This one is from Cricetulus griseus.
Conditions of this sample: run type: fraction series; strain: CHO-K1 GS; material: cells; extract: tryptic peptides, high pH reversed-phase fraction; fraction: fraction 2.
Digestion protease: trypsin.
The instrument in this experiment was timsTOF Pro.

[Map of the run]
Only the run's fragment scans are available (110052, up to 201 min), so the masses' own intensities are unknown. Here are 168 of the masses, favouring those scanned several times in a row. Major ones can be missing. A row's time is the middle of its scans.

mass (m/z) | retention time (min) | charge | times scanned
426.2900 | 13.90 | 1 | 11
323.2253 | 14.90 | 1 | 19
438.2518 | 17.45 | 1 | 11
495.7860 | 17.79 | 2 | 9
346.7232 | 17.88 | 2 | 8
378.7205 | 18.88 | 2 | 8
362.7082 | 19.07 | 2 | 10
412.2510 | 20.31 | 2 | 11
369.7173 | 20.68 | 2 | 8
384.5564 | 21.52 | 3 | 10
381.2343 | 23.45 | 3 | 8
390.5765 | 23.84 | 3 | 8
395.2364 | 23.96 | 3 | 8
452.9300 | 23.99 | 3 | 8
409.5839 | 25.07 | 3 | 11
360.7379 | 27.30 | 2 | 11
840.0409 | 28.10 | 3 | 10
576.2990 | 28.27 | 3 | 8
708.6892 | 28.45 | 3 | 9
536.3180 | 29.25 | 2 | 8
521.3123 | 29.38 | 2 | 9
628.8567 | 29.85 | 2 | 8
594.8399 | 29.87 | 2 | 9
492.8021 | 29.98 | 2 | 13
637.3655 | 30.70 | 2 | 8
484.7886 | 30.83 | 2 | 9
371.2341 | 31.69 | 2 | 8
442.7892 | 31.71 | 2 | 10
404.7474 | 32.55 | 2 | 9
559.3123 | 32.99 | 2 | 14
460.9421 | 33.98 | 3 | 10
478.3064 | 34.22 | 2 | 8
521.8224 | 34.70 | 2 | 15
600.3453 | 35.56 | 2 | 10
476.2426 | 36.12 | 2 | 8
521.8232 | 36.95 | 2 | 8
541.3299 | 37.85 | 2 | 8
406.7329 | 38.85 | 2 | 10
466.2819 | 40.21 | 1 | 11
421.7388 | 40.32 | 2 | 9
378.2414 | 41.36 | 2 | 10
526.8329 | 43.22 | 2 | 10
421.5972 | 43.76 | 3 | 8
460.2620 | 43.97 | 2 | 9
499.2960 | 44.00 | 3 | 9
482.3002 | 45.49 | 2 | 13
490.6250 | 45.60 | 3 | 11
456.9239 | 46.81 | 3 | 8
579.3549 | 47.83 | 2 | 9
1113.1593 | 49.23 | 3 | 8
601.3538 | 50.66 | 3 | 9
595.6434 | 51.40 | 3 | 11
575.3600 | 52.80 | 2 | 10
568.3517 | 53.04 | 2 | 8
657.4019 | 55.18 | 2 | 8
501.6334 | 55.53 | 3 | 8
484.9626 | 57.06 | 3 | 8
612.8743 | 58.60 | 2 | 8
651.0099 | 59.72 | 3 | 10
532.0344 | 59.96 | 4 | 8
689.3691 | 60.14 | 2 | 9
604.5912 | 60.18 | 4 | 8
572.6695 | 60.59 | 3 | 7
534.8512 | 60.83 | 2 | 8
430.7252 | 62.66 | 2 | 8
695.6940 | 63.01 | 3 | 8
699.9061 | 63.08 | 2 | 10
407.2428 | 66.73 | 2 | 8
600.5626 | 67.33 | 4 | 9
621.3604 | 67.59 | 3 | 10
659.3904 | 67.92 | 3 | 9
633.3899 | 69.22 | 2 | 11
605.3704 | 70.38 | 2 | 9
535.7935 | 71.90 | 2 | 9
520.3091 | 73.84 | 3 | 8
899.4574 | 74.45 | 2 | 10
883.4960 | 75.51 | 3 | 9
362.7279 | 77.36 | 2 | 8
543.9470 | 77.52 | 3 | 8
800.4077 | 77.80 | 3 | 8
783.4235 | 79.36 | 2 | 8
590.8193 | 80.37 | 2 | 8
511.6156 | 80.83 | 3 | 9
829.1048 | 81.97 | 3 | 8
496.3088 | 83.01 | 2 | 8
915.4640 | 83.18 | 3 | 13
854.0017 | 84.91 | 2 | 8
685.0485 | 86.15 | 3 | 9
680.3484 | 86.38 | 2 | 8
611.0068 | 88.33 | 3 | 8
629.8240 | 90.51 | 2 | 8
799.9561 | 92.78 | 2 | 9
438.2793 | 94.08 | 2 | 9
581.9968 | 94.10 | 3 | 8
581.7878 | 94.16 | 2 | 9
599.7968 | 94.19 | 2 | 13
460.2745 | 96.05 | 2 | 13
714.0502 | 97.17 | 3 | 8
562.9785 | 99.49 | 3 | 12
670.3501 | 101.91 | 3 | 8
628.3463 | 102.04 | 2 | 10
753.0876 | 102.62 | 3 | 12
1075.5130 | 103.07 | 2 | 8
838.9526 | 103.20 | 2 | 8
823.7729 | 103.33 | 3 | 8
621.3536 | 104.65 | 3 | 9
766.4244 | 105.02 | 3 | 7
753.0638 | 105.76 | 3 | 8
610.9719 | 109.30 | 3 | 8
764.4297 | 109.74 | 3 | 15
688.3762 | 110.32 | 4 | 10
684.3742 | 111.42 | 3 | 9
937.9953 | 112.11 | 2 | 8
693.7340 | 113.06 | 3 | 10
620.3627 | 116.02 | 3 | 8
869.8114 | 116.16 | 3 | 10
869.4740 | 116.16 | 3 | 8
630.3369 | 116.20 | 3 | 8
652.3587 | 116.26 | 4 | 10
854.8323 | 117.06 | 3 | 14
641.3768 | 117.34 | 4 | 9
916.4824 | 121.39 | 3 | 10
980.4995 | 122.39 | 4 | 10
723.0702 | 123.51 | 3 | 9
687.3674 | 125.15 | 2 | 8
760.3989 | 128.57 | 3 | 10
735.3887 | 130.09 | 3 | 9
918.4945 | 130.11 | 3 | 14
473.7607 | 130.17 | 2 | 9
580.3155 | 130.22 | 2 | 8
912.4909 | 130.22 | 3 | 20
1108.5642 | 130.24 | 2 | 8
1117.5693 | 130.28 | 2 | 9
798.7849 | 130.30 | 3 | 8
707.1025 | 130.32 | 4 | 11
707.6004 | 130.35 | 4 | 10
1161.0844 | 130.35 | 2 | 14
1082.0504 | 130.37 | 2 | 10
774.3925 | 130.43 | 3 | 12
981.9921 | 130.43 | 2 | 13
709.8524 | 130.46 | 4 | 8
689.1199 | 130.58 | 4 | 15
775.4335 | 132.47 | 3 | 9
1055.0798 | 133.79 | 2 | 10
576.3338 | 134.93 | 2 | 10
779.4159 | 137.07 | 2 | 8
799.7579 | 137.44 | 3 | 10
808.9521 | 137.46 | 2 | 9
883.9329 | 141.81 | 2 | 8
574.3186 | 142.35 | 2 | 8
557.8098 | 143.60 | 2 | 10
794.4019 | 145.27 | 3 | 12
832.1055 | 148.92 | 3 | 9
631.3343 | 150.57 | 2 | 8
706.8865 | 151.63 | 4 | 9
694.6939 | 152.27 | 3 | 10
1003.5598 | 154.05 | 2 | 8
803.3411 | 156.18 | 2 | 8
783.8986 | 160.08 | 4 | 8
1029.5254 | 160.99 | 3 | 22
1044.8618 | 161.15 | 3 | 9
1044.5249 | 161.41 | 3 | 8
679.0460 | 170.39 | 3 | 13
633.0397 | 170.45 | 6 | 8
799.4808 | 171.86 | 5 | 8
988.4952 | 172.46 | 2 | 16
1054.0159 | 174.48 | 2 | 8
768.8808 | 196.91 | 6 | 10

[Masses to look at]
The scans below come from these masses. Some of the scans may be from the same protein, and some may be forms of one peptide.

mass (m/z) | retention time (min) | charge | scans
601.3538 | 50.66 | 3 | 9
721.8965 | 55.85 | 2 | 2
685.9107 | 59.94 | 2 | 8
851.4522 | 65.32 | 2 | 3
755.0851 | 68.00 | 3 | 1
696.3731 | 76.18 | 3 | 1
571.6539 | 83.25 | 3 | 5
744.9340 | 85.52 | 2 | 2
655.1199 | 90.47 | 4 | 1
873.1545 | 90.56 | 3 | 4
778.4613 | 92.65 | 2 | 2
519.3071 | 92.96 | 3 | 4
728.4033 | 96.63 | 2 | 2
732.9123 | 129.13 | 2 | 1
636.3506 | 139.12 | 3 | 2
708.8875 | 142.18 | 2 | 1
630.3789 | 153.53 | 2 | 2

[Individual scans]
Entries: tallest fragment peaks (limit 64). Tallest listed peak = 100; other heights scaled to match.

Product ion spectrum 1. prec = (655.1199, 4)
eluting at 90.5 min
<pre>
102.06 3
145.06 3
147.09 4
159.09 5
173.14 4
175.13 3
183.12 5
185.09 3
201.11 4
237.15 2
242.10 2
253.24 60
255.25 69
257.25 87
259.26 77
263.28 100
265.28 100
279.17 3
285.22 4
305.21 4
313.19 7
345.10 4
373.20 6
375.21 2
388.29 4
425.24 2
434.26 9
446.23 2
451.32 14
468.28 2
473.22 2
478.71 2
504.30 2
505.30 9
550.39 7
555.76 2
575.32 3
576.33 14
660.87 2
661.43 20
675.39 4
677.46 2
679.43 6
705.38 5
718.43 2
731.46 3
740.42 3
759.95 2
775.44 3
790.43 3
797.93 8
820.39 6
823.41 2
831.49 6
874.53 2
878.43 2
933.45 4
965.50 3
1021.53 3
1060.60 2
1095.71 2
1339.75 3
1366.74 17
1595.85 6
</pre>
Rank 1: [+304.2071]-EAAEDGGK[+304.2071]LDVGSTEVK[+304.2071]
Probability: 0.99
Peak identities:
<pre>
102.06 3 (imm E)
145.06 3 (n/a)
147.09 4 (n/a)
159.09 5 (n/a)
173.14 4 (n/a)
175.13 3 (n/a)
183.12 5 (n/a)
185.09 3 (n/a)
201.11 4 (n/a)
237.15 2 (n/a)
242.10 2 (n/a)
253.24 60 (n/a)
255.25 69 (n/a)
257.25 87 (n/a)
259.26 77 (n/a)
263.28 100 (n/a)
265.28 100 (n/a)
279.17 3 (n/a)
285.22 4 (n/a)
305.21 4 (cleaved tag)
313.19 7 (n/a)
345.10 4 (n/a)
373.20 6 (n/a)
375.21 2 (n/a)
388.29 4 (n/a)
425.24 2 (n/a)
434.26 9 (b(1))
446.23 2 (n/a)
451.32 14 (y(1))
468.28 2 (n/a)
473.22 2 (n/a)
478.71 2 (n/a)
504.30 2 (n/a)
505.30 9 (b(2))
550.39 7 (y(2))
555.76 2 (n/a)
575.32 3 (n/a)
576.33 14 (b(3))
660.87 2 (n/a)
661.43 20 (y(3)-H2O)
675.39 4 (n/a)
677.46 2 (n/a)
679.43 6 (y(3))
705.38 5 (b(4))
718.43 2 (n/a)
731.46 3 (n/a)
740.42 3 (b(9)^2+)
759.95 2 (n/a)
775.44 3 (n/a)
790.43 3 (n/a)
797.93 8 (b(10)^2+)
820.39 6 (b(5))
823.41 2 (n/a)
831.49 6 (n/a)
874.53 2 (n/a)
878.43 2 (n/a)
933.45 4 (n/a)
965.50 3 (n/a)
1021.53 3 (n/a)
1060.60 2 (n/a)
1095.71 2 (n/a)
1339.75 3 (n/a)
1366.74 17 (b(8))
1595.85 6 (n/a)
</pre>

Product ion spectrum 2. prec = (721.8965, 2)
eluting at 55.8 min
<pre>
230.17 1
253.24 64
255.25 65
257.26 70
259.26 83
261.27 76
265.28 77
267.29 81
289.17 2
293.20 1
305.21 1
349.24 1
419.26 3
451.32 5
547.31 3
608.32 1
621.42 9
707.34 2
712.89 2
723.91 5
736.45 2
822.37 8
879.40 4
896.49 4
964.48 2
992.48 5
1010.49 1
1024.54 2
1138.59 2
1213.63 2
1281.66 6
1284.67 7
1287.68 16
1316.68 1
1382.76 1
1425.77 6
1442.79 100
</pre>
Rank 1: [+304.2071]-NQC[+57.0215]DGIK[+304.2071]
Probability: 0.90
Peak identities:
<pre>
230.17 1 (n/a)
253.24 64 (n/a)
255.25 65 (n/a)
257.26 70 (n/a)
259.26 83 (n/a)
261.27 76 (n/a)
265.28 77 (n/a)
267.29 81 (n/a)
289.17 2 (n/a)
293.20 1 (n/a)
305.21 1 (cleaved tag)
349.24 1 (n/a)
419.26 3 (b(1))
451.32 5 (y(1))
547.31 3 (b(2))
608.32 1 (n/a)
621.42 9 (y(3))
707.34 2 (b(3))
712.89 2 (p-H2O^2+)
723.91 5 (n/a)
736.45 2 (y(4))
822.37 8 (b(4))
879.40 4 (b(5))
896.49 4 (y(5))
964.48 2 (a(6))
992.48 5 (b(6))
1010.49 1 (n/a)
1024.54 2 (y(6))
1138.59 2 (n/a)
1213.63 2 (n/a)
1281.66 6 (n/a)
1284.67 7 (n/a)
1287.68 16 (n/a)
1316.68 1 (n/a)
1382.76 1 (n/a)
1425.77 6 (n/a)
1442.79 100 (p)
</pre>

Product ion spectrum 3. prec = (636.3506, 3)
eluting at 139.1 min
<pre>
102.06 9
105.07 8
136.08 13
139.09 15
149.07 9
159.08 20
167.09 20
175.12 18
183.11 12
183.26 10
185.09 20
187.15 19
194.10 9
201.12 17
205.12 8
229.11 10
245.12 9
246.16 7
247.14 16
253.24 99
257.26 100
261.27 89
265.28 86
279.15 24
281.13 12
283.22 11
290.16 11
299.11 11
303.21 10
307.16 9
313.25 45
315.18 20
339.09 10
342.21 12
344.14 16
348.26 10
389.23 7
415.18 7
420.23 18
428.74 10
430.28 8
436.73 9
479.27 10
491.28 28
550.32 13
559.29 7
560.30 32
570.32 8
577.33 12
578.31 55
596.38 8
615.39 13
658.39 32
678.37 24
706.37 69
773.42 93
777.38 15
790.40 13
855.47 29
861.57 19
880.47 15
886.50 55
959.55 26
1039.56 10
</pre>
Rank 1: [+304.2071]-DASQTTLLDLDALAR
Probability: 0.99
Peak identities:
<pre>
102.06 9 (n/a)
105.07 8 (n/a)
136.08 13 (n/a)
139.09 15 (n/a)
149.07 9 (n/a)
159.08 20 (n/a)
167.09 20 (n/a)
175.12 18 (y(1))
183.11 12 (n/a)
183.26 10 (n/a)
185.09 20 (n/a)
187.15 19 (n/a)
194.10 9 (n/a)
201.12 17 (n/a)
205.12 8 (n/a)
229.11 10 (n/a)
245.12 9 (n/a)
246.16 7 (n/a)
247.14 16 (n/a)
253.24 99 (n/a)
257.26 100 (n/a)
261.27 89 (n/a)
265.28 86 (n/a)
279.15 24 (n/a)
281.13 12 (n/a)
283.22 11 (n/a)
290.16 11 (n/a)
299.11 11 (n/a)
303.21 10 (n/a)
307.16 9 (n/a)
313.25 45 (n/a)
315.18 20 (n/a)
339.09 10 (n/a)
342.21 12 (y(3)-NH3)
344.14 16 (internal DLD)
348.26 10 (n/a)
389.23 7 (n/a)
415.18 7 (internal DLDA)
420.23 18 (n/a)
428.74 10 (n/a)
430.28 8 (y(4))
436.73 9 (n/a)
479.27 10 (n/a)
491.28 28 (b(2))
550.32 13 (a(3))
559.29 7 (n/a)
560.30 32 (b(3)-H2O)
570.32 8 (n/a)
577.33 12 (n/a)
578.31 55 (b(3))
596.38 8 (n/a)
615.39 13 (n/a)
658.39 32 (y(6))
678.37 24 (a(4))
706.37 69 (b(4))
773.42 93 (y(7))
777.38 15 (n/a)
790.40 13 (b(5)-NH3)
855.47 29 (n/a)
861.57 19 (n/a)
880.47 15 (n/a)
886.50 55 (y(8))
959.55 26 (n/a)
1039.56 10 (n/a)
</pre>

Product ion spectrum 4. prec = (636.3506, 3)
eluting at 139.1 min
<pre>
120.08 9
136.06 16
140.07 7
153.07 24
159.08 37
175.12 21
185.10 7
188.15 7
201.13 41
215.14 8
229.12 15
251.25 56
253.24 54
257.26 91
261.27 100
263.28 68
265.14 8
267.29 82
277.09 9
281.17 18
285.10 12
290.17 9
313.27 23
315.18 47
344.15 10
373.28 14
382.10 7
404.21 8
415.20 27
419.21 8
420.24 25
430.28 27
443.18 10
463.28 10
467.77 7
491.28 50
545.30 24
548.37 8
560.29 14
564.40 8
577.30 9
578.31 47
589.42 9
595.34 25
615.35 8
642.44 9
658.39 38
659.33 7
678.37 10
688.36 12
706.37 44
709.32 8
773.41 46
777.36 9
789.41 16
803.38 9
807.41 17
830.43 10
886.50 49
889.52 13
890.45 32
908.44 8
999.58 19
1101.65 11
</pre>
The same precursor as scan 3 and at about the same time. Recurring here: that scan's b(2), b(3), b(4), y(1), y(4), y(6), y(7) and y(8).
Rank 1: [+304.2071]-DASQTTLLDLDALAR
Probability: 0.99
Peak identities:
<pre>
120.08 9 (n/a)
136.06 16 (n/a)
140.07 7 (n/a)
153.07 24 (n/a)
159.08 37 (n/a)
175.12 21 (y(1))
185.10 7 (n/a)
188.15 7 (n/a)
201.13 41 (n/a)
215.14 8 (n/a)
229.12 15 (n/a)
251.25 56 (n/a)
253.24 54 (n/a)
257.26 91 (n/a)
261.27 100 (n/a)
263.28 68 (n/a)
265.14 8 (n/a)
267.29 82 (n/a)
277.09 9 (n/a)
281.17 18 (n/a)
285.10 12 (n/a)
290.17 9 (n/a)
313.27 23 (n/a)
315.18 47 (n/a)
344.15 10 (n/a)
373.28 14 (n/a)
382.10 7 (n/a)
404.21 8 (n/a)
415.20 27 (n/a)
419.21 8 (n/a)
420.24 25 (b(1))
430.28 27 (y(4))
443.18 10 (n/a)
463.28 10 (a(2))
467.77 7 (n/a)
491.28 50 (b(2))
545.30 24 (y(5))
548.37 8 (n/a)
560.29 14 (b(3)-H2O)
564.40 8 (n/a)
577.30 9 (n/a)
578.31 47 (b(3))
589.42 9 (n/a)
595.34 25 (n/a)
615.35 8 (n/a)
642.44 9 (n/a)
658.39 38 (y(6))
659.33 7 (n/a)
678.37 10 (n/a)
688.36 12 (b(4)-H2O)
706.37 44 (b(4))
709.32 8 (n/a)
773.41 46 (y(7))
777.36 9 (n/a)
789.41 16 (b(5)-H2O)
803.38 9 (n/a)
807.41 17 (b(5))
830.43 10 (n/a)
886.50 49 (y(8))
889.52 13 (n/a)
890.45 32 (b(6)-H2O)
908.44 8 (n/a)
999.58 19 (y(9))
1101.65 11 (n/a)
</pre>

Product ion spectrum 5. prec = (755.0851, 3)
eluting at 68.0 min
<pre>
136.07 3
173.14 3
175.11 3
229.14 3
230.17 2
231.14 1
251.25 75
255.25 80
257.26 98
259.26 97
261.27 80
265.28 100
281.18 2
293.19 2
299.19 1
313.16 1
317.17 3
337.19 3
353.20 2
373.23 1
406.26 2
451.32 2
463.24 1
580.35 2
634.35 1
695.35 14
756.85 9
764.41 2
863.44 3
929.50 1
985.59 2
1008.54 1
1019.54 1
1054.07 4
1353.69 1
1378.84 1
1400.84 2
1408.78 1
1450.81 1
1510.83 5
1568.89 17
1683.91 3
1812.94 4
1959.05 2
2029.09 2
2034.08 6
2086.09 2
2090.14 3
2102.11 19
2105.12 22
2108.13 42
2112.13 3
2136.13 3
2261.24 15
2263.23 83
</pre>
Rank 1: [+304.2071]-TSSDPAC[+57.0215]VEK[+304.2071]EK[+304.2071]
Probability: 0.90
Peak identities:
<pre>
136.07 3 (n/a)
173.14 3 (n/a)
175.11 3 (n/a)
229.14 3 (n/a)
230.17 2 (n/a)
231.14 1 (n/a)
251.25 75 (n/a)
255.25 80 (n/a)
257.26 98 (n/a)
259.26 97 (n/a)
261.27 80 (n/a)
265.28 100 (n/a)
281.18 2 (n/a)
293.19 2 (n/a)
299.19 1 (n/a)
313.16 1 (n/a)
317.17 3 (n/a)
337.19 3 (n/a)
353.20 2 (n/a)
373.23 1 (n/a)
406.26 2 (b(1))
451.32 2 (y(1))
463.24 1 (n/a)
580.35 2 (n/a)
634.35 1 (n/a)
695.35 14 (b(4))
756.85 9 (n/a)
764.41 2 (n/a)
863.44 3 (b(6))
929.50 1 (y(11)^2+)
985.59 2 (n/a)
1008.54 1 (n/a)
1019.54 1 (n/a)
1054.07 4 (n/a)
1353.69 1 (n/a)
1378.84 1 (n/a)
1400.84 2 (n/a)
1408.78 1 (n/a)
1450.81 1 (n/a)
1510.83 5 (n/a)
1568.89 17 (y(8))
1683.91 3 (n/a)
1812.94 4 (b(11))
1959.05 2 (n/a)
2029.09 2 (n/a)
2034.08 6 (n/a)
2086.09 2 (n/a)
2090.14 3 (n/a)
2102.11 19 (n/a)
2105.12 22 (n/a)
2108.13 42 (n/a)
2112.13 3 (n/a)
2136.13 3 (n/a)
2261.24 15 (n/a)
2263.23 83 (p)
</pre>

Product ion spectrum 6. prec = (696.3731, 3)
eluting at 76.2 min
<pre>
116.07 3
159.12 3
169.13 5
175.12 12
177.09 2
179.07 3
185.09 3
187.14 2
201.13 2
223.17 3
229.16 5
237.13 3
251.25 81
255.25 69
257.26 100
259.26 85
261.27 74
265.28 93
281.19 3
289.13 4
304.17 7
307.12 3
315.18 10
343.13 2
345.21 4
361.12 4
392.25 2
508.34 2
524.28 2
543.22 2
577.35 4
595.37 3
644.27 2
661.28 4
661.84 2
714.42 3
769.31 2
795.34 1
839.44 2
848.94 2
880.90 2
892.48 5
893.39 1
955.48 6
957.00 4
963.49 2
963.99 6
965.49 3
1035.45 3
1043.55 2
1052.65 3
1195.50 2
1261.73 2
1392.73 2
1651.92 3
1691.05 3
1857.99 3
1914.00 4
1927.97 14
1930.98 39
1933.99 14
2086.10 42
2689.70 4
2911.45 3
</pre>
Rank 1: [+304.2071]-SIK[+304.2071]DTIC[+57.0215]NQDER
Probability: 0.90
Peak identities:
<pre>
116.07 3 (n/a)
159.12 3 (n/a)
169.13 5 (n/a)
175.12 12 (y(1))
177.09 2 (n/a)
179.07 3 (n/a)
185.09 3 (n/a)
187.14 2 (n/a)
201.13 2 (n/a)
223.17 3 (n/a)
229.16 5 (n/a)
237.13 3 (n/a)
251.25 81 (n/a)
255.25 69 (n/a)
257.26 100 (n/a)
259.26 85 (n/a)
261.27 74 (n/a)
265.28 93 (n/a)
281.19 3 (n/a)
289.13 4 (n/a)
304.17 7 (y(2))
307.12 3 (n/a)
315.18 10 (n/a)
343.13 2 (n/a)
345.21 4 (n/a)
361.12 4 (n/a)
392.25 2 (b(1))
508.34 2 (n/a)
524.28 2 (n/a)
543.22 2 (n/a)
577.35 4 (b(5)^2+)
595.37 3 (n/a)
644.27 2 (y(5)-NH3)
661.28 4 (y(5))
661.84 2 (n/a)
714.42 3 (n/a)
769.31 2 (n/a)
795.34 1 (n/a)
839.44 2 (y(11)-H2O^2+)
848.94 2 (n/a)
880.90 2 (n/a)
892.48 5 (b(10)^2+)
893.39 1 (n/a)
955.48 6 (n/a)
957.00 4 (b(11)^2+)
963.49 2 (n/a)
963.99 6 (n/a)
965.49 3 (n/a)
1035.45 3 (y(8))
1043.55 2 (n/a)
1052.65 3 (b(4))
1195.50 2 (n/a)
1261.73 2 (n/a)
1392.73 2 (n/a)
1651.92 3 (b(9)-NH3)
1691.05 3 (n/a)
1857.99 3 (n/a)
1914.00 4 (n/a)
1927.97 14 (n/a)
1930.98 39 (n/a)
1933.99 14 (n/a)
2086.10 42 (n/a)
2689.70 4 (n/a)
2911.45 3 (n/a)
</pre>

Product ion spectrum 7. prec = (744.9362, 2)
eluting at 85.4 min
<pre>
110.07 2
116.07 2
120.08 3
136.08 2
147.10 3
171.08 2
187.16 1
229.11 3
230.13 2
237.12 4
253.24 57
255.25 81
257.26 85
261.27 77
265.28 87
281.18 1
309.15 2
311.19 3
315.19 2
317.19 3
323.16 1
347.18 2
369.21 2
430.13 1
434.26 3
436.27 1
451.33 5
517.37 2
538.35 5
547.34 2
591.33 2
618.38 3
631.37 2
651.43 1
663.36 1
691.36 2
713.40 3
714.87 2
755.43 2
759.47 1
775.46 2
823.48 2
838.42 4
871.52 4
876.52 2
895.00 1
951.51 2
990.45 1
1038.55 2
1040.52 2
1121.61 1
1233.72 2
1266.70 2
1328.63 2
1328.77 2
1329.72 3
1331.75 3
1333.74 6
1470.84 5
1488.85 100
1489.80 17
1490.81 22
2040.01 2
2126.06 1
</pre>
Rank 1: [+304.2071]-EQEFISK[+304.2071]
Probability: 0.90
Peak identities:
<pre>
110.07 2 (n/a)
116.07 2 (n/a)
120.08 3 (n/a)
136.08 2 (n/a)
147.10 3 (n/a)
171.08 2 (n/a)
187.16 1 (n/a)
229.11 3 (n/a)
230.13 2 (n/a)
237.12 4 (n/a)
253.24 57 (n/a)
255.25 81 (n/a)
257.26 85 (n/a)
261.27 77 (n/a)
265.28 87 (n/a)
281.18 1 (n/a)
309.15 2 (n/a)
311.19 3 (n/a)
315.19 2 (n/a)
317.19 3 (n/a)
323.16 1 (n/a)
347.18 2 (n/a)
369.21 2 (n/a)
430.13 1 (n/a)
434.26 3 (b(1))
436.27 1 (n/a)
451.33 5 (n/a)
517.37 2 (n/a)
538.35 5 (y(2))
547.34 2 (n/a)
591.33 2 (n/a)
618.38 3 (n/a)
631.37 2 (n/a)
651.43 1 (y(3))
663.36 1 (a(3))
691.36 2 (b(3))
713.40 3 (n/a)
714.87 2 (n/a)
755.43 2 (n/a)
759.47 1 (n/a)
775.46 2 (n/a)
823.48 2 (n/a)
838.42 4 (b(4))
871.52 4 (n/a)
876.52 2 (n/a)
895.00 1 (n/a)
951.51 2 (b(5))
990.45 1 (n/a)
1038.55 2 (b(6))
1040.52 2 (n/a)
1121.61 1 (n/a)
1233.72 2 (n/a)
1266.70 2 (n/a)
1328.63 2 (n/a)
1328.77 2 (n/a)
1329.72 3 (n/a)
1331.75 3 (n/a)
1333.74 6 (n/a)
1470.84 5 (n/a)
1488.85 100 (p)
1489.80 17 (n/a)
1490.81 22 (n/a)
2040.01 2 (n/a)
2126.06 1 (n/a)
</pre>

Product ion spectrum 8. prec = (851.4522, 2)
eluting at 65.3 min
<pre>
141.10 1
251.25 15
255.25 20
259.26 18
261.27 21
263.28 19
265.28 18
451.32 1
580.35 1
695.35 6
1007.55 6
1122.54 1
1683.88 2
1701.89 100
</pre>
Against scan 5, this peptide measures about 561.34 Da lighter. The peaks in common include that scan's b(4) and y(1). Moved by the same mass: scan 5's y(8) to 1007.55 (y(6) here).
Rank 1: [+304.2071]-TSSDPAC[+57.0215]VEK[+304.2071]
Probability: 0.90
Peak identities:
<pre>
141.10 1 (n/a)
251.25 15 (n/a)
255.25 20 (n/a)
259.26 18 (n/a)
261.27 21 (n/a)
263.28 19 (n/a)
265.28 18 (n/a)
451.32 1 (y(1))
580.35 1 (n/a)
695.35 6 (b(4))
1007.55 6 (y(6))
1122.54 1 (b(8))
1683.88 2 (n/a)
1701.89 100 (p)
</pre>

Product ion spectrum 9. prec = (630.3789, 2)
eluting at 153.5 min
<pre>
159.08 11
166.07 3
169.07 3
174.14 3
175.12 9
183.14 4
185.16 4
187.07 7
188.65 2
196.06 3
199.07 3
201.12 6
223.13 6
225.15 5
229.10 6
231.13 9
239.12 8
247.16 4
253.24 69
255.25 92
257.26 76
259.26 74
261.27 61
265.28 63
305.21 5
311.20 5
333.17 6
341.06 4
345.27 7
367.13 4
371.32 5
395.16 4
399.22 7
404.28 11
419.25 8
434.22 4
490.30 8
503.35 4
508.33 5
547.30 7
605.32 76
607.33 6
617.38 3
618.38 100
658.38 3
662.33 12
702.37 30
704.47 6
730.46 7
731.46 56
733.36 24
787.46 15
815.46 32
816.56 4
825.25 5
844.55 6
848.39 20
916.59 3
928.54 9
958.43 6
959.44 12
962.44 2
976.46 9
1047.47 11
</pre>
Rank 1: [+304.2071]-NADPILISL
Probability: 0.95
Peak identities:
<pre>
159.08 11 (n/a)
166.07 3 (n/a)
169.07 3 (n/a)
174.14 3 (n/a)
175.12 9 (n/a)
183.14 4 (n/a)
185.16 4 (n/a)
187.07 7 (n/a)
188.65 2 (n/a)
196.06 3 (n/a)
199.07 3 (n/a)
201.12 6 (y(2)-H2O)
223.13 6 (n/a)
225.15 5 (n/a)
229.10 6 (n/a)
231.13 9 (n/a)
239.12 8 (n/a)
247.16 4 (n/a)
253.24 69 (n/a)
255.25 92 (n/a)
257.26 76 (n/a)
259.26 74 (n/a)
261.27 61 (n/a)
265.28 63 (n/a)
305.21 5 (cleaved tag)
311.20 5 (n/a)
333.17 6 (n/a)
341.06 4 (n/a)
345.27 7 (n/a)
367.13 4 (n/a)
371.32 5 (n/a)
395.16 4 (n/a)
399.22 7 (n/a)
404.28 11 (n/a)
419.25 8 (b(1))
434.22 4 (n/a)
490.30 8 (b(2))
503.35 4 (n/a)
508.33 5 (n/a)
547.30 7 (n/a)
605.32 76 (b(3))
607.33 6 (n/a)
617.38 3 (n/a)
618.38 100 (n/a)
658.38 3 (n/a)
662.33 12 (n/a)
702.37 30 (b(4))
704.47 6 (n/a)
730.46 7 (n/a)
731.46 56 (n/a)
733.36 24 (n/a)
787.46 15 (a(5))
815.46 32 (b(5))
816.56 4 (n/a)
825.25 5 (n/a)
844.55 6 (n/a)
848.39 20 (n/a)
916.59 3 (n/a)
928.54 9 (b(6))
958.43 6 (n/a)
959.44 12 (n/a)
962.44 2 (n/a)
976.46 9 (n/a)
1047.47 11 (n/a)
</pre>

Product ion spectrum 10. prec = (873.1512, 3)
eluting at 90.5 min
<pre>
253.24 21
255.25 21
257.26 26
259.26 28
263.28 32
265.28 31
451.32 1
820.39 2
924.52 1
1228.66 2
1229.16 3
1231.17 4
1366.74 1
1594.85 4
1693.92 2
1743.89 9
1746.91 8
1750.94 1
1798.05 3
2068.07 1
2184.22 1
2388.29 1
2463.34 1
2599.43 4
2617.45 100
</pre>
Same neutral mass as scan 1, in a different charge state and at about the same time. The peaks in common include that scan's b(5), b(8) and y(1).
Rank 1: [+304.2071]-EAAEDGGK[+304.2071]LDVGSTEVK[+304.2071]
Probability: 0.90
Peak identities:
<pre>
253.24 21 (n/a)
255.25 21 (n/a)
257.26 26 (n/a)
259.26 28 (n/a)
263.28 32 (n/a)
265.28 31 (n/a)
451.32 1 (y(1))
820.39 2 (b(5))
924.52 1 (y(6))
1228.66 2 (n/a)
1229.16 3 (n/a)
1231.17 4 (n/a)
1366.74 1 (b(8))
1594.85 4 (b(10))
1693.92 2 (b(11))
1743.89 9 (n/a)
1746.91 8 (n/a)
1750.94 1 (b(12))
1798.05 3 (y(12))
2068.07 1 (b(15))
2184.22 1 (y(16))
2388.29 1 (n/a)
2463.34 1 (n/a)
2599.43 4 (n/a)
2617.45 100 (p)
</pre>

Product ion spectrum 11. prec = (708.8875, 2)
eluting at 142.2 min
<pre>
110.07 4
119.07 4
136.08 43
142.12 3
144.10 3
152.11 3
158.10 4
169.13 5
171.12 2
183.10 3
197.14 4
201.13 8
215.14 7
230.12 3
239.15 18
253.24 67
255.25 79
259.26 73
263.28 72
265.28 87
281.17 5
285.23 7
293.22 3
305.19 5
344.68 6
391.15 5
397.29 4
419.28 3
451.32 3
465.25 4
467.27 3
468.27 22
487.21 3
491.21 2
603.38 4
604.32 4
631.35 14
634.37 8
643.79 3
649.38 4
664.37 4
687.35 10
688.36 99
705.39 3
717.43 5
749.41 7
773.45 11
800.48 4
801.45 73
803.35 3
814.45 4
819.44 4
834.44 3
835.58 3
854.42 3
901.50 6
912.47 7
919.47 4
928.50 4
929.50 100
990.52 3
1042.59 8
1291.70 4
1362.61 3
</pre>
Rank 1: [+304.2071]-YYGLQILEN
Probability: 0.90
Peak identities:
<pre>
110.07 4 (n/a)
119.07 4 (n/a)
136.08 43 (imm Y)
142.12 3 (n/a)
144.10 3 (n/a)
152.11 3 (n/a)
158.10 4 (n/a)
169.13 5 (n/a)
171.12 2 (n/a)
183.10 3 (n/a)
197.14 4 (n/a)
201.13 8 (n/a)
215.14 7 (n/a)
230.12 3 (n/a)
239.15 18 (n/a)
253.24 67 (n/a)
255.25 79 (n/a)
259.26 73 (n/a)
263.28 72 (n/a)
265.28 87 (n/a)
281.17 5 (n/a)
285.23 7 (n/a)
293.22 3 (n/a)
305.19 5 (n/a)
344.68 6 (n/a)
391.15 5 (n/a)
397.29 4 (n/a)
419.28 3 (n/a)
451.32 3 (n/a)
465.25 4 (n/a)
467.27 3 (n/a)
468.27 22 (b(1))
487.21 3 (n/a)
491.21 2 (n/a)
603.38 4 (n/a)
604.32 4 (n/a)
631.35 14 (b(2))
634.37 8 (n/a)
643.79 3 (n/a)
649.38 4 (n/a)
664.37 4 (n/a)
687.35 10 (n/a)
688.36 99 (b(3))
705.39 3 (n/a)
717.43 5 (n/a)
749.41 7 (n/a)
773.45 11 (a(4))
800.48 4 (n/a)
801.45 73 (b(4))
803.35 3 (n/a)
814.45 4 (n/a)
819.44 4 (n/a)
834.44 3 (n/a)
835.58 3 (n/a)
854.42 3 (n/a)
901.50 6 (n/a)
912.47 7 (b(5)-NH3)
919.47 4 (n/a)
928.50 4 (n/a)
929.50 100 (b(5))
990.52 3 (n/a)
1042.59 8 (b(6))
1291.70 4 (n/a)
1362.61 3 (n/a)
</pre>

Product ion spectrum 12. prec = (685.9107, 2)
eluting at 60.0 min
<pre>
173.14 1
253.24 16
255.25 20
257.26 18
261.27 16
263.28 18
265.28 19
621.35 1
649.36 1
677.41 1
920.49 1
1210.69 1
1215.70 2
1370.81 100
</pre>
Rank 1: [+304.2071]-QSEGLTK[+304.2071]
Probability: 0.60
Peak identities:
<pre>
173.14 1 (n/a)
253.24 16 (n/a)
255.25 20 (n/a)
257.26 18 (n/a)
261.27 16 (n/a)
263.28 18 (n/a)
265.28 19 (n/a)
621.35 1 (a(3))
649.36 1 (n/a)
677.41 1 (p-NH3^2+)
920.49 1 (b(6))
1210.69 1 (n/a)
1215.70 2 (n/a)
1370.81 100 (p)
</pre>

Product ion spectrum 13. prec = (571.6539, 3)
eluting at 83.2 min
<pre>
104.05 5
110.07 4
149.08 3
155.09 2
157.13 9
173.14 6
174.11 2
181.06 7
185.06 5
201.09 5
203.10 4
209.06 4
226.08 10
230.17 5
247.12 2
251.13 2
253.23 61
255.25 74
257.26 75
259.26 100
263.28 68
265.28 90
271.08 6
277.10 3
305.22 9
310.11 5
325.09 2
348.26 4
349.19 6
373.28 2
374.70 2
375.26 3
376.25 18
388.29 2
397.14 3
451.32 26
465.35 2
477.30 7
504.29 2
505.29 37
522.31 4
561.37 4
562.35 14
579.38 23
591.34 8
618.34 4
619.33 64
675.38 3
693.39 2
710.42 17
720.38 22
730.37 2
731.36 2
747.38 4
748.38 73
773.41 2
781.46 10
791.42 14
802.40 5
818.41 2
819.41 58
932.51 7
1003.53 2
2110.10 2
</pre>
Rank 1: [+304.2071]-AENEALAMQK[+304.2071]
Probability: 0.99
Peak identities:
<pre>
104.05 5 (imm M)
110.07 4 (n/a)
149.08 3 (n/a)
155.09 2 (n/a)
157.13 9 (n/a)
173.14 6 (n/a)
174.11 2 (n/a)
181.06 7 (n/a)
185.06 5 (n/a)
201.09 5 (n/a)
203.10 4 (n/a)
209.06 4 (n/a)
226.08 10 (n/a)
230.17 5 (n/a)
247.12 2 (n/a)
251.13 2 (n/a)
253.23 61 (n/a)
255.25 74 (n/a)
257.26 75 (n/a)
259.26 100 (n/a)
263.28 68 (n/a)
265.28 90 (n/a)
271.08 6 (n/a)
277.10 3 (n/a)
305.22 9 (cleaved tag)
310.11 5 (n/a)
325.09 2 (n/a)
348.26 4 (a(1))
349.19 6 (n/a)
373.28 2 (n/a)
374.70 2 (n/a)
375.26 3 (n/a)
376.25 18 (b(1))
388.29 2 (n/a)
397.14 3 (n/a)
451.32 26 (y(1))
465.35 2 (n/a)
477.30 7 (a(2))
504.29 2 (n/a)
505.29 37 (b(2))
522.31 4 (n/a)
561.37 4 (y(2)-H2O)
562.35 14 (y(2)-NH3)
579.38 23 (y(2))
591.34 8 (a(3))
618.34 4 (n/a)
619.33 64 (b(3))
675.38 3 (n/a)
693.39 2 (y(3)-NH3)
710.42 17 (y(3))
720.38 22 (a(4))
730.37 2 (b(4)-H2O)
731.36 2 (b(4)-NH3)
747.38 4 (n/a)
748.38 73 (b(4))
773.41 2 (n/a)
781.46 10 (y(4))
791.42 14 (a(5))
802.40 5 (b(5)-NH3)
818.41 2 (n/a)
819.41 58 (b(5))
932.51 7 (b(6))
1003.53 2 (b(7))
2110.10 2 (n/a)
</pre>

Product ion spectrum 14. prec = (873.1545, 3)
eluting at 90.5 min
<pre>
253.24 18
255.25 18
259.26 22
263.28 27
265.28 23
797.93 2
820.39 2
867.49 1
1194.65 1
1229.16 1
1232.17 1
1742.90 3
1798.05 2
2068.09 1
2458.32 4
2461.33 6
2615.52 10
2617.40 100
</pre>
Same precursor as scan 10 and at about the same time. Recurring here: that scan's b(5), b(15) and y(12).
Rank 1: [+304.2071]-EAAEDGGK[+304.2071]LDVGSTEVK[+304.2071]
Probability: 0.60
Peak identities:
<pre>
253.24 18 (n/a)
255.25 18 (n/a)
259.26 22 (n/a)
263.28 27 (n/a)
265.28 23 (n/a)
797.93 2 (b(10)^2+)
820.39 2 (b(5))
867.49 1 (p-NH3^3+)
1194.65 1 (n/a)
1229.16 1 (n/a)
1232.17 1 (n/a)
1742.90 3 (n/a)
1798.05 2 (y(12))
2068.09 1 (b(15))
2458.32 4 (n/a)
2461.33 6 (n/a)
2615.52 10 (n/a)
2617.40 100 (n/a)
</pre>

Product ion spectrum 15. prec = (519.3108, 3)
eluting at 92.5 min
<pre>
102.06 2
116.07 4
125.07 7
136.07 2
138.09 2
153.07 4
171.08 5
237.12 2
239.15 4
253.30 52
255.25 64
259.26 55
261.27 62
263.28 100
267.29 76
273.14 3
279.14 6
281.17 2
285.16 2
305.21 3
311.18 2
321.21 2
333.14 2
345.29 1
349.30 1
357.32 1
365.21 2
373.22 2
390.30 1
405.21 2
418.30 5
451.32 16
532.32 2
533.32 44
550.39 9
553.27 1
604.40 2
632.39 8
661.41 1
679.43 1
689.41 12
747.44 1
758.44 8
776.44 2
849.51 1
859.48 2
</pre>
Against scan 10, this peptide measures about 1061.52 Da lighter. Shared peaks include scan 10's y(1). Moved by the same mass: scan 10's b(10) to 533.32 (b(2) here), b(11) to 632.39 (b(3) here), b(12) to 689.41 (b(4) here).
Rank 1: [+304.2071]-LDVGSTEVK[+304.2071]
Probability: 0.99
Peak identities:
<pre>
102.06 2 (imm E)
116.07 4 (n/a)
125.07 7 (n/a)
136.07 2 (n/a)
138.09 2 (n/a)
153.07 4 (n/a)
171.08 5 (n/a)
237.12 2 (n/a)
239.15 4 (n/a)
253.30 52 (n/a)
255.25 64 (n/a)
259.26 55 (n/a)
261.27 62 (n/a)
263.28 100 (n/a)
267.29 76 (n/a)
273.14 3 (n/a)
279.14 6 (n/a)
281.17 2 (n/a)
285.16 2 (n/a)
305.21 3 (cleaved tag)
311.18 2 (n/a)
321.21 2 (n/a)
333.14 2 (n/a)
345.29 1 (n/a)
349.30 1 (n/a)
357.32 1 (n/a)
365.21 2 (n/a)
373.22 2 (n/a)
390.30 1 (a(1))
405.21 2 (n/a)
418.30 5 (b(1))
451.32 16 (y(1))
532.32 2 (n/a)
533.32 44 (b(2))
550.39 9 (y(2))
553.27 1 (n/a)
604.40 2 (a(3))
632.39 8 (b(3))
661.41 1 (y(3)-H2O)
679.43 1 (y(3))
689.41 12 (b(4))
747.44 1 (n/a)
758.44 8 (b(5)-H2O)
776.44 2 (b(5))
849.51 1 (n/a)
859.48 2 (b(6)-H2O)
</pre>

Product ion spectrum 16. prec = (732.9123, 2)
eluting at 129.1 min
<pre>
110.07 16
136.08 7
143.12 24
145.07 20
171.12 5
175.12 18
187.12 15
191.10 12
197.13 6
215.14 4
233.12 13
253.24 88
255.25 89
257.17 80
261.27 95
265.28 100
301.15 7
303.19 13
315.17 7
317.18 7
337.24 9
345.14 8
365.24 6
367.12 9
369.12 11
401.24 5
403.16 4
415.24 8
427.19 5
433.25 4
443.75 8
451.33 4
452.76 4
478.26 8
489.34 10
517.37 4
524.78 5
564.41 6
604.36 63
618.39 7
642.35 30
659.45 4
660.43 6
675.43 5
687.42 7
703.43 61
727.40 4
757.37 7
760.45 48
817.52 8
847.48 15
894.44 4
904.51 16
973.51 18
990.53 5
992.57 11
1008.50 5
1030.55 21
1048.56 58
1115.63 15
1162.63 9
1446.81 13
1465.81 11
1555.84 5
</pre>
Rank 1: [+304.2071]-ALDVGSGSGILTA
Probability: 0.99
Peak identities:
<pre>
110.07 16 (n/a)
136.08 7 (n/a)
143.12 24 (n/a)
145.07 20 (n/a)
171.12 5 (n/a)
175.12 18 (n/a)
187.12 15 (n/a)
191.10 12 (y(2))
197.13 6 (n/a)
215.14 4 (n/a)
233.12 13 (n/a)
253.24 88 (n/a)
255.25 89 (n/a)
257.17 80 (n/a)
261.27 95 (n/a)
265.28 100 (n/a)
301.15 7 (internal VGSG)
303.19 13 (n/a)
315.17 7 (n/a)
317.18 7 (n/a)
337.24 9 (n/a)
345.14 8 (n/a)
365.24 6 (n/a)
367.12 9 (n/a)
369.12 11 (n/a)
401.24 5 (n/a)
403.16 4 (n/a)
415.24 8 (n/a)
427.19 5 (n/a)
433.25 4 (n/a)
443.75 8 (n/a)
451.33 4 (n/a)
452.76 4 (n/a)
478.26 8 (n/a)
489.34 10 (b(2))
517.37 4 (n/a)
524.78 5 (n/a)
564.41 6 (n/a)
604.36 63 (b(3))
618.39 7 (n/a)
642.35 30 (n/a)
659.45 4 (n/a)
660.43 6 (n/a)
675.43 5 (a(4))
687.42 7 (n/a)
703.43 61 (b(4))
727.40 4 (n/a)
757.37 7 (n/a)
760.45 48 (b(5))
817.52 8 (n/a)
847.48 15 (b(6))
894.44 4 (n/a)
904.51 16 (b(7))
973.51 18 (b(8)-H2O)
990.53 5 (n/a)
992.57 11 (n/a)
1008.50 5 (n/a)
1030.55 21 (b(9)-H2O)
1048.56 58 (b(9))
1115.63 15 (n/a)
1162.63 9 (n/a)
1446.81 13 (n/a)
1465.81 11 (n/a)
1555.84 5 (n/a)
</pre>

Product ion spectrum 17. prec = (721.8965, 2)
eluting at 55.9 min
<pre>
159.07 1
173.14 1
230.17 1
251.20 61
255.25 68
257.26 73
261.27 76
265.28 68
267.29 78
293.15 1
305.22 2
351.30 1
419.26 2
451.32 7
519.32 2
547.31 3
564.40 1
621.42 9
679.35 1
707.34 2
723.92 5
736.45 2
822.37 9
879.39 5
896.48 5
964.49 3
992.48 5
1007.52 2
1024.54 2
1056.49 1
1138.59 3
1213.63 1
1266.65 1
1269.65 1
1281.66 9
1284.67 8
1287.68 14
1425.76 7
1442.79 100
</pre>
Same precursor as scan 2 and at about the same time. Shared peaks include that scan's b(4), b(5), b(6), y(1), y(3), y(4), y(5) and y(6).
Rank 1: [+304.2071]-NQC[+57.0215]DGIK[+304.2071]
Probability: 0.90
Peak identities:
<pre>
159.07 1 (n/a)
173.14 1 (n/a)
230.17 1 (n/a)
251.20 61 (n/a)
255.25 68 (n/a)
257.26 73 (n/a)
261.27 76 (n/a)
265.28 68 (n/a)
267.29 78 (n/a)
293.15 1 (n/a)
305.22 2 (cleaved tag)
351.30 1 (n/a)
419.26 2 (b(1))
451.32 7 (y(1))
519.32 2 (a(2))
547.31 3 (b(2))
564.40 1 (y(2))
621.42 9 (y(3))
679.35 1 (a(3))
707.34 2 (b(3))
723.92 5 (n/a)
736.45 2 (y(4))
822.37 9 (b(4))
879.39 5 (b(5))
896.48 5 (y(5))
964.49 3 (n/a)
992.48 5 (b(6))
1007.52 2 (y(6)-NH3)
1024.54 2 (y(6))
1056.49 1 (n/a)
1138.59 3 (n/a)
1213.63 1 (n/a)
1266.65 1 (n/a)
1269.65 1 (n/a)
1281.66 9 (n/a)
1284.67 8 (n/a)
1287.68 14 (n/a)
1425.76 7 (n/a)
1442.79 100 (p)
</pre>

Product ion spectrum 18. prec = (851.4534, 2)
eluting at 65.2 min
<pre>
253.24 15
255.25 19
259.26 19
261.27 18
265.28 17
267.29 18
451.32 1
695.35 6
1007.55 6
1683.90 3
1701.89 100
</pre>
The same precursor as scan 8 and at about the same time. The peaks in common include scan 8's b(4), y(1) and y(6).
Rank 1: [+304.2071]-TSSDPAC[+57.0215]VEK[+304.2071]
Probability: 0.60
Peak identities:
<pre>
253.24 15 (n/a)
255.25 19 (n/a)
259.26 19 (n/a)
261.27 18 (n/a)
265.28 17 (n/a)
267.29 18 (n/a)
451.32 1 (y(1))
695.35 6 (b(4))
1007.55 6 (y(6))
1683.90 3 (n/a)
1701.89 100 (p)
</pre>

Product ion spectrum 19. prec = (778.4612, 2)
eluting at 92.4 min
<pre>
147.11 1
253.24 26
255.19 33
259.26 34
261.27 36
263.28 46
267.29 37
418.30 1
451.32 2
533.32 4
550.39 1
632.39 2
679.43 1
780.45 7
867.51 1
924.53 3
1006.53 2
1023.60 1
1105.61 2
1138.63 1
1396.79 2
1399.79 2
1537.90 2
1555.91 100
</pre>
Same neutral mass as scan 15, at another charge and at about the same time. Shared peaks include scan 15's b(1), b(2), b(3), y(1), y(2) and y(3).
Rank 1: [+304.2071]-LDVGSTEVK[+304.2071]
Probability: 0.90
Peak identities:
<pre>
147.11 1 (n/a)
253.24 26 (n/a)
255.19 33 (n/a)
259.26 34 (n/a)
261.27 36 (n/a)
263.28 46 (n/a)
267.29 37 (n/a)
418.30 1 (b(1))
451.32 2 (y(1))
533.32 4 (b(2))
550.39 1 (y(2))
632.39 2 (b(3))
679.43 1 (y(3))
780.45 7 (n/a)
867.51 1 (y(5))
924.53 3 (y(6))
1006.53 2 (b(7))
1023.60 1 (y(7))
1105.61 2 (b(8))
1138.63 1 (y(8))
1396.79 2 (n/a)
1399.79 2 (n/a)
1537.90 2 (n/a)
1555.91 100 (p)
</pre>

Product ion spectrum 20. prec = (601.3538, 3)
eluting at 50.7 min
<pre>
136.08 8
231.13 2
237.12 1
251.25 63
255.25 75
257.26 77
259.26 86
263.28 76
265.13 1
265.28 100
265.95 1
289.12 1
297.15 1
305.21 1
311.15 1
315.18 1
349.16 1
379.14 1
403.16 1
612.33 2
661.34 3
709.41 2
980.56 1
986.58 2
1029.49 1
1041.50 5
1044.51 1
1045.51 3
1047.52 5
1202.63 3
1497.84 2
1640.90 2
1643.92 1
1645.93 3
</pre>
Rank 1: [+304.2071]-GPSDK[+304.2071]K[+304.2071]EE
Probability: 0.90
Peak identities:
<pre>
136.08 8 (n/a)
231.13 2 (n/a)
237.12 1 (n/a)
251.25 63 (n/a)
255.25 75 (n/a)
257.26 77 (n/a)
259.26 86 (n/a)
263.28 76 (n/a)
265.13 1 (n/a)
265.28 100 (n/a)
265.95 1 (n/a)
289.12 1 (n/a)
297.15 1 (n/a)
305.21 1 (cleaved tag)
311.15 1 (n/a)
315.18 1 (n/a)
349.16 1 (n/a)
379.14 1 (n/a)
403.16 1 (n/a)
612.33 2 (n/a)
661.34 3 (b(4))
709.41 2 (y(3))
980.56 1 (n/a)
986.58 2 (n/a)
1029.49 1 (n/a)
1041.50 5 (n/a)
1044.51 1 (n/a)
1045.51 3 (n/a)
1047.52 5 (n/a)
1202.63 3 (n/a)
1497.84 2 (n/a)
1640.90 2 (n/a)
1643.92 1 (n/a)
1645.93 3 (n/a)
</pre>

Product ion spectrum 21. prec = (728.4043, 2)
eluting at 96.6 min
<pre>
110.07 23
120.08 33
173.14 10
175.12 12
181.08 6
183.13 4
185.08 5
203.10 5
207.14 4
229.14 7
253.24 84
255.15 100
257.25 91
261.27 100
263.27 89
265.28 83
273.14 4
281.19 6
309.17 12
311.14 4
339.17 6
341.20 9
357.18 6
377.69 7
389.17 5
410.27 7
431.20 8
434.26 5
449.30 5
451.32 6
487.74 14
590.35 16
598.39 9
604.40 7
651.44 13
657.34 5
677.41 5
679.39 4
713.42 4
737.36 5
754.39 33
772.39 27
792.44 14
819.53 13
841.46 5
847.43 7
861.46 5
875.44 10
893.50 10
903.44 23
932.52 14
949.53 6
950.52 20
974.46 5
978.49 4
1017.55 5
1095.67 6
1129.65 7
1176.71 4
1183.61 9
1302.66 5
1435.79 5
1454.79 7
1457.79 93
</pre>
Rank 1: no confident match

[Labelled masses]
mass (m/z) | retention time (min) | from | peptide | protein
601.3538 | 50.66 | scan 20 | [+304.2071]-GPSDK[+304.2071]K[+304.2071]EE | Bcap31
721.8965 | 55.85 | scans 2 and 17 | [+304.2071]-NQC[+57.0215]DGIK[+304.2071] | Exportin-1 (A0A061II77)
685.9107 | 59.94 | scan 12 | [+304.2071]-QSEGLTK[+304.2071] (uncertain) | Bcap31, if the peptide is right
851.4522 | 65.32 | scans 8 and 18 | [+304.2071]-TSSDPAC[+57.0215]VEK[+304.2071] | Exportin-1 (A0A061II77)
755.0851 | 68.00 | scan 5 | [+304.2071]-TSSDPAC[+57.0215]VEK[+304.2071]EK[+304.2071] | Exportin-1 (A0A061II77)
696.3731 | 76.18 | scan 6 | [+304.2071]-SIK[+304.2071]DTIC[+57.0215]NQDER | Coro1c
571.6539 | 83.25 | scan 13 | [+304.2071]-AENEALAMQK[+304.2071] | Bcap31
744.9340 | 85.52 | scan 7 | [+304.2071]-EQEFISK[+304.2071] | Exportin-1 (A0A061II77)
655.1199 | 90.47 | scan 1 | [+304.2071]-EAAEDGGK[+304.2071]LDVGSTEVK[+304.2071] | Bcap31
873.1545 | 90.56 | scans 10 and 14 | [+304.2071]-EAAEDGGK[+304.2071]LDVGSTEVK[+304.2071] | Bcap31
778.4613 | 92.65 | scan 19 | [+304.2071]-LDVGSTEVK[+304.2071] | Bcap31
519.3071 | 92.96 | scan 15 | [+304.2071]-LDVGSTEVK[+304.2071] | Bcap31
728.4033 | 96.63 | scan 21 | unassigned | -
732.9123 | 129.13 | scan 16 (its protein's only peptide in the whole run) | [+304.2071]-ALDVGSGSGILTA | Protein-L-isoaspartate O-methyltransferase (A0A061IK25) (rests on one peptide)
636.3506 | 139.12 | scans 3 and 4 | [+304.2071]-DASQTTLLDLDALAR | Exportin-1 (A0A061II77)
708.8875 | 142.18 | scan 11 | [+304.2071]-YYGLQILEN | Exportin-1 (A0A061II77)
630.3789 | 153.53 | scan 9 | [+304.2071]-NADPILISL | Coro1c

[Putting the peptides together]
- Scans 1, 10, 13, 15, 19 and 20: 4 peptides of B-cell receptor-associated protein (Bcap31, G3HSX3). These scans cover residues 160-176, 204-213 and 238-245 of its 245 residues. Scans 12 and 14 may belong here too.
- Scans 2, 3, 4, 5, 7, 8, 11 and 17: 6 peptides of Exportin-1 (H671_1g3232, A0A061II77). These scans cover residues 77-85, 97-103, 113-124, 2179-2185 and 2793-2807 of its 4590 residues. Scan 18 may belong here too.
- Scans 6 and 9: 2 peptides of Coronin (Coro1c, G3HI96). These scans cover residues 382-390 and 450-461 of its 474 residues.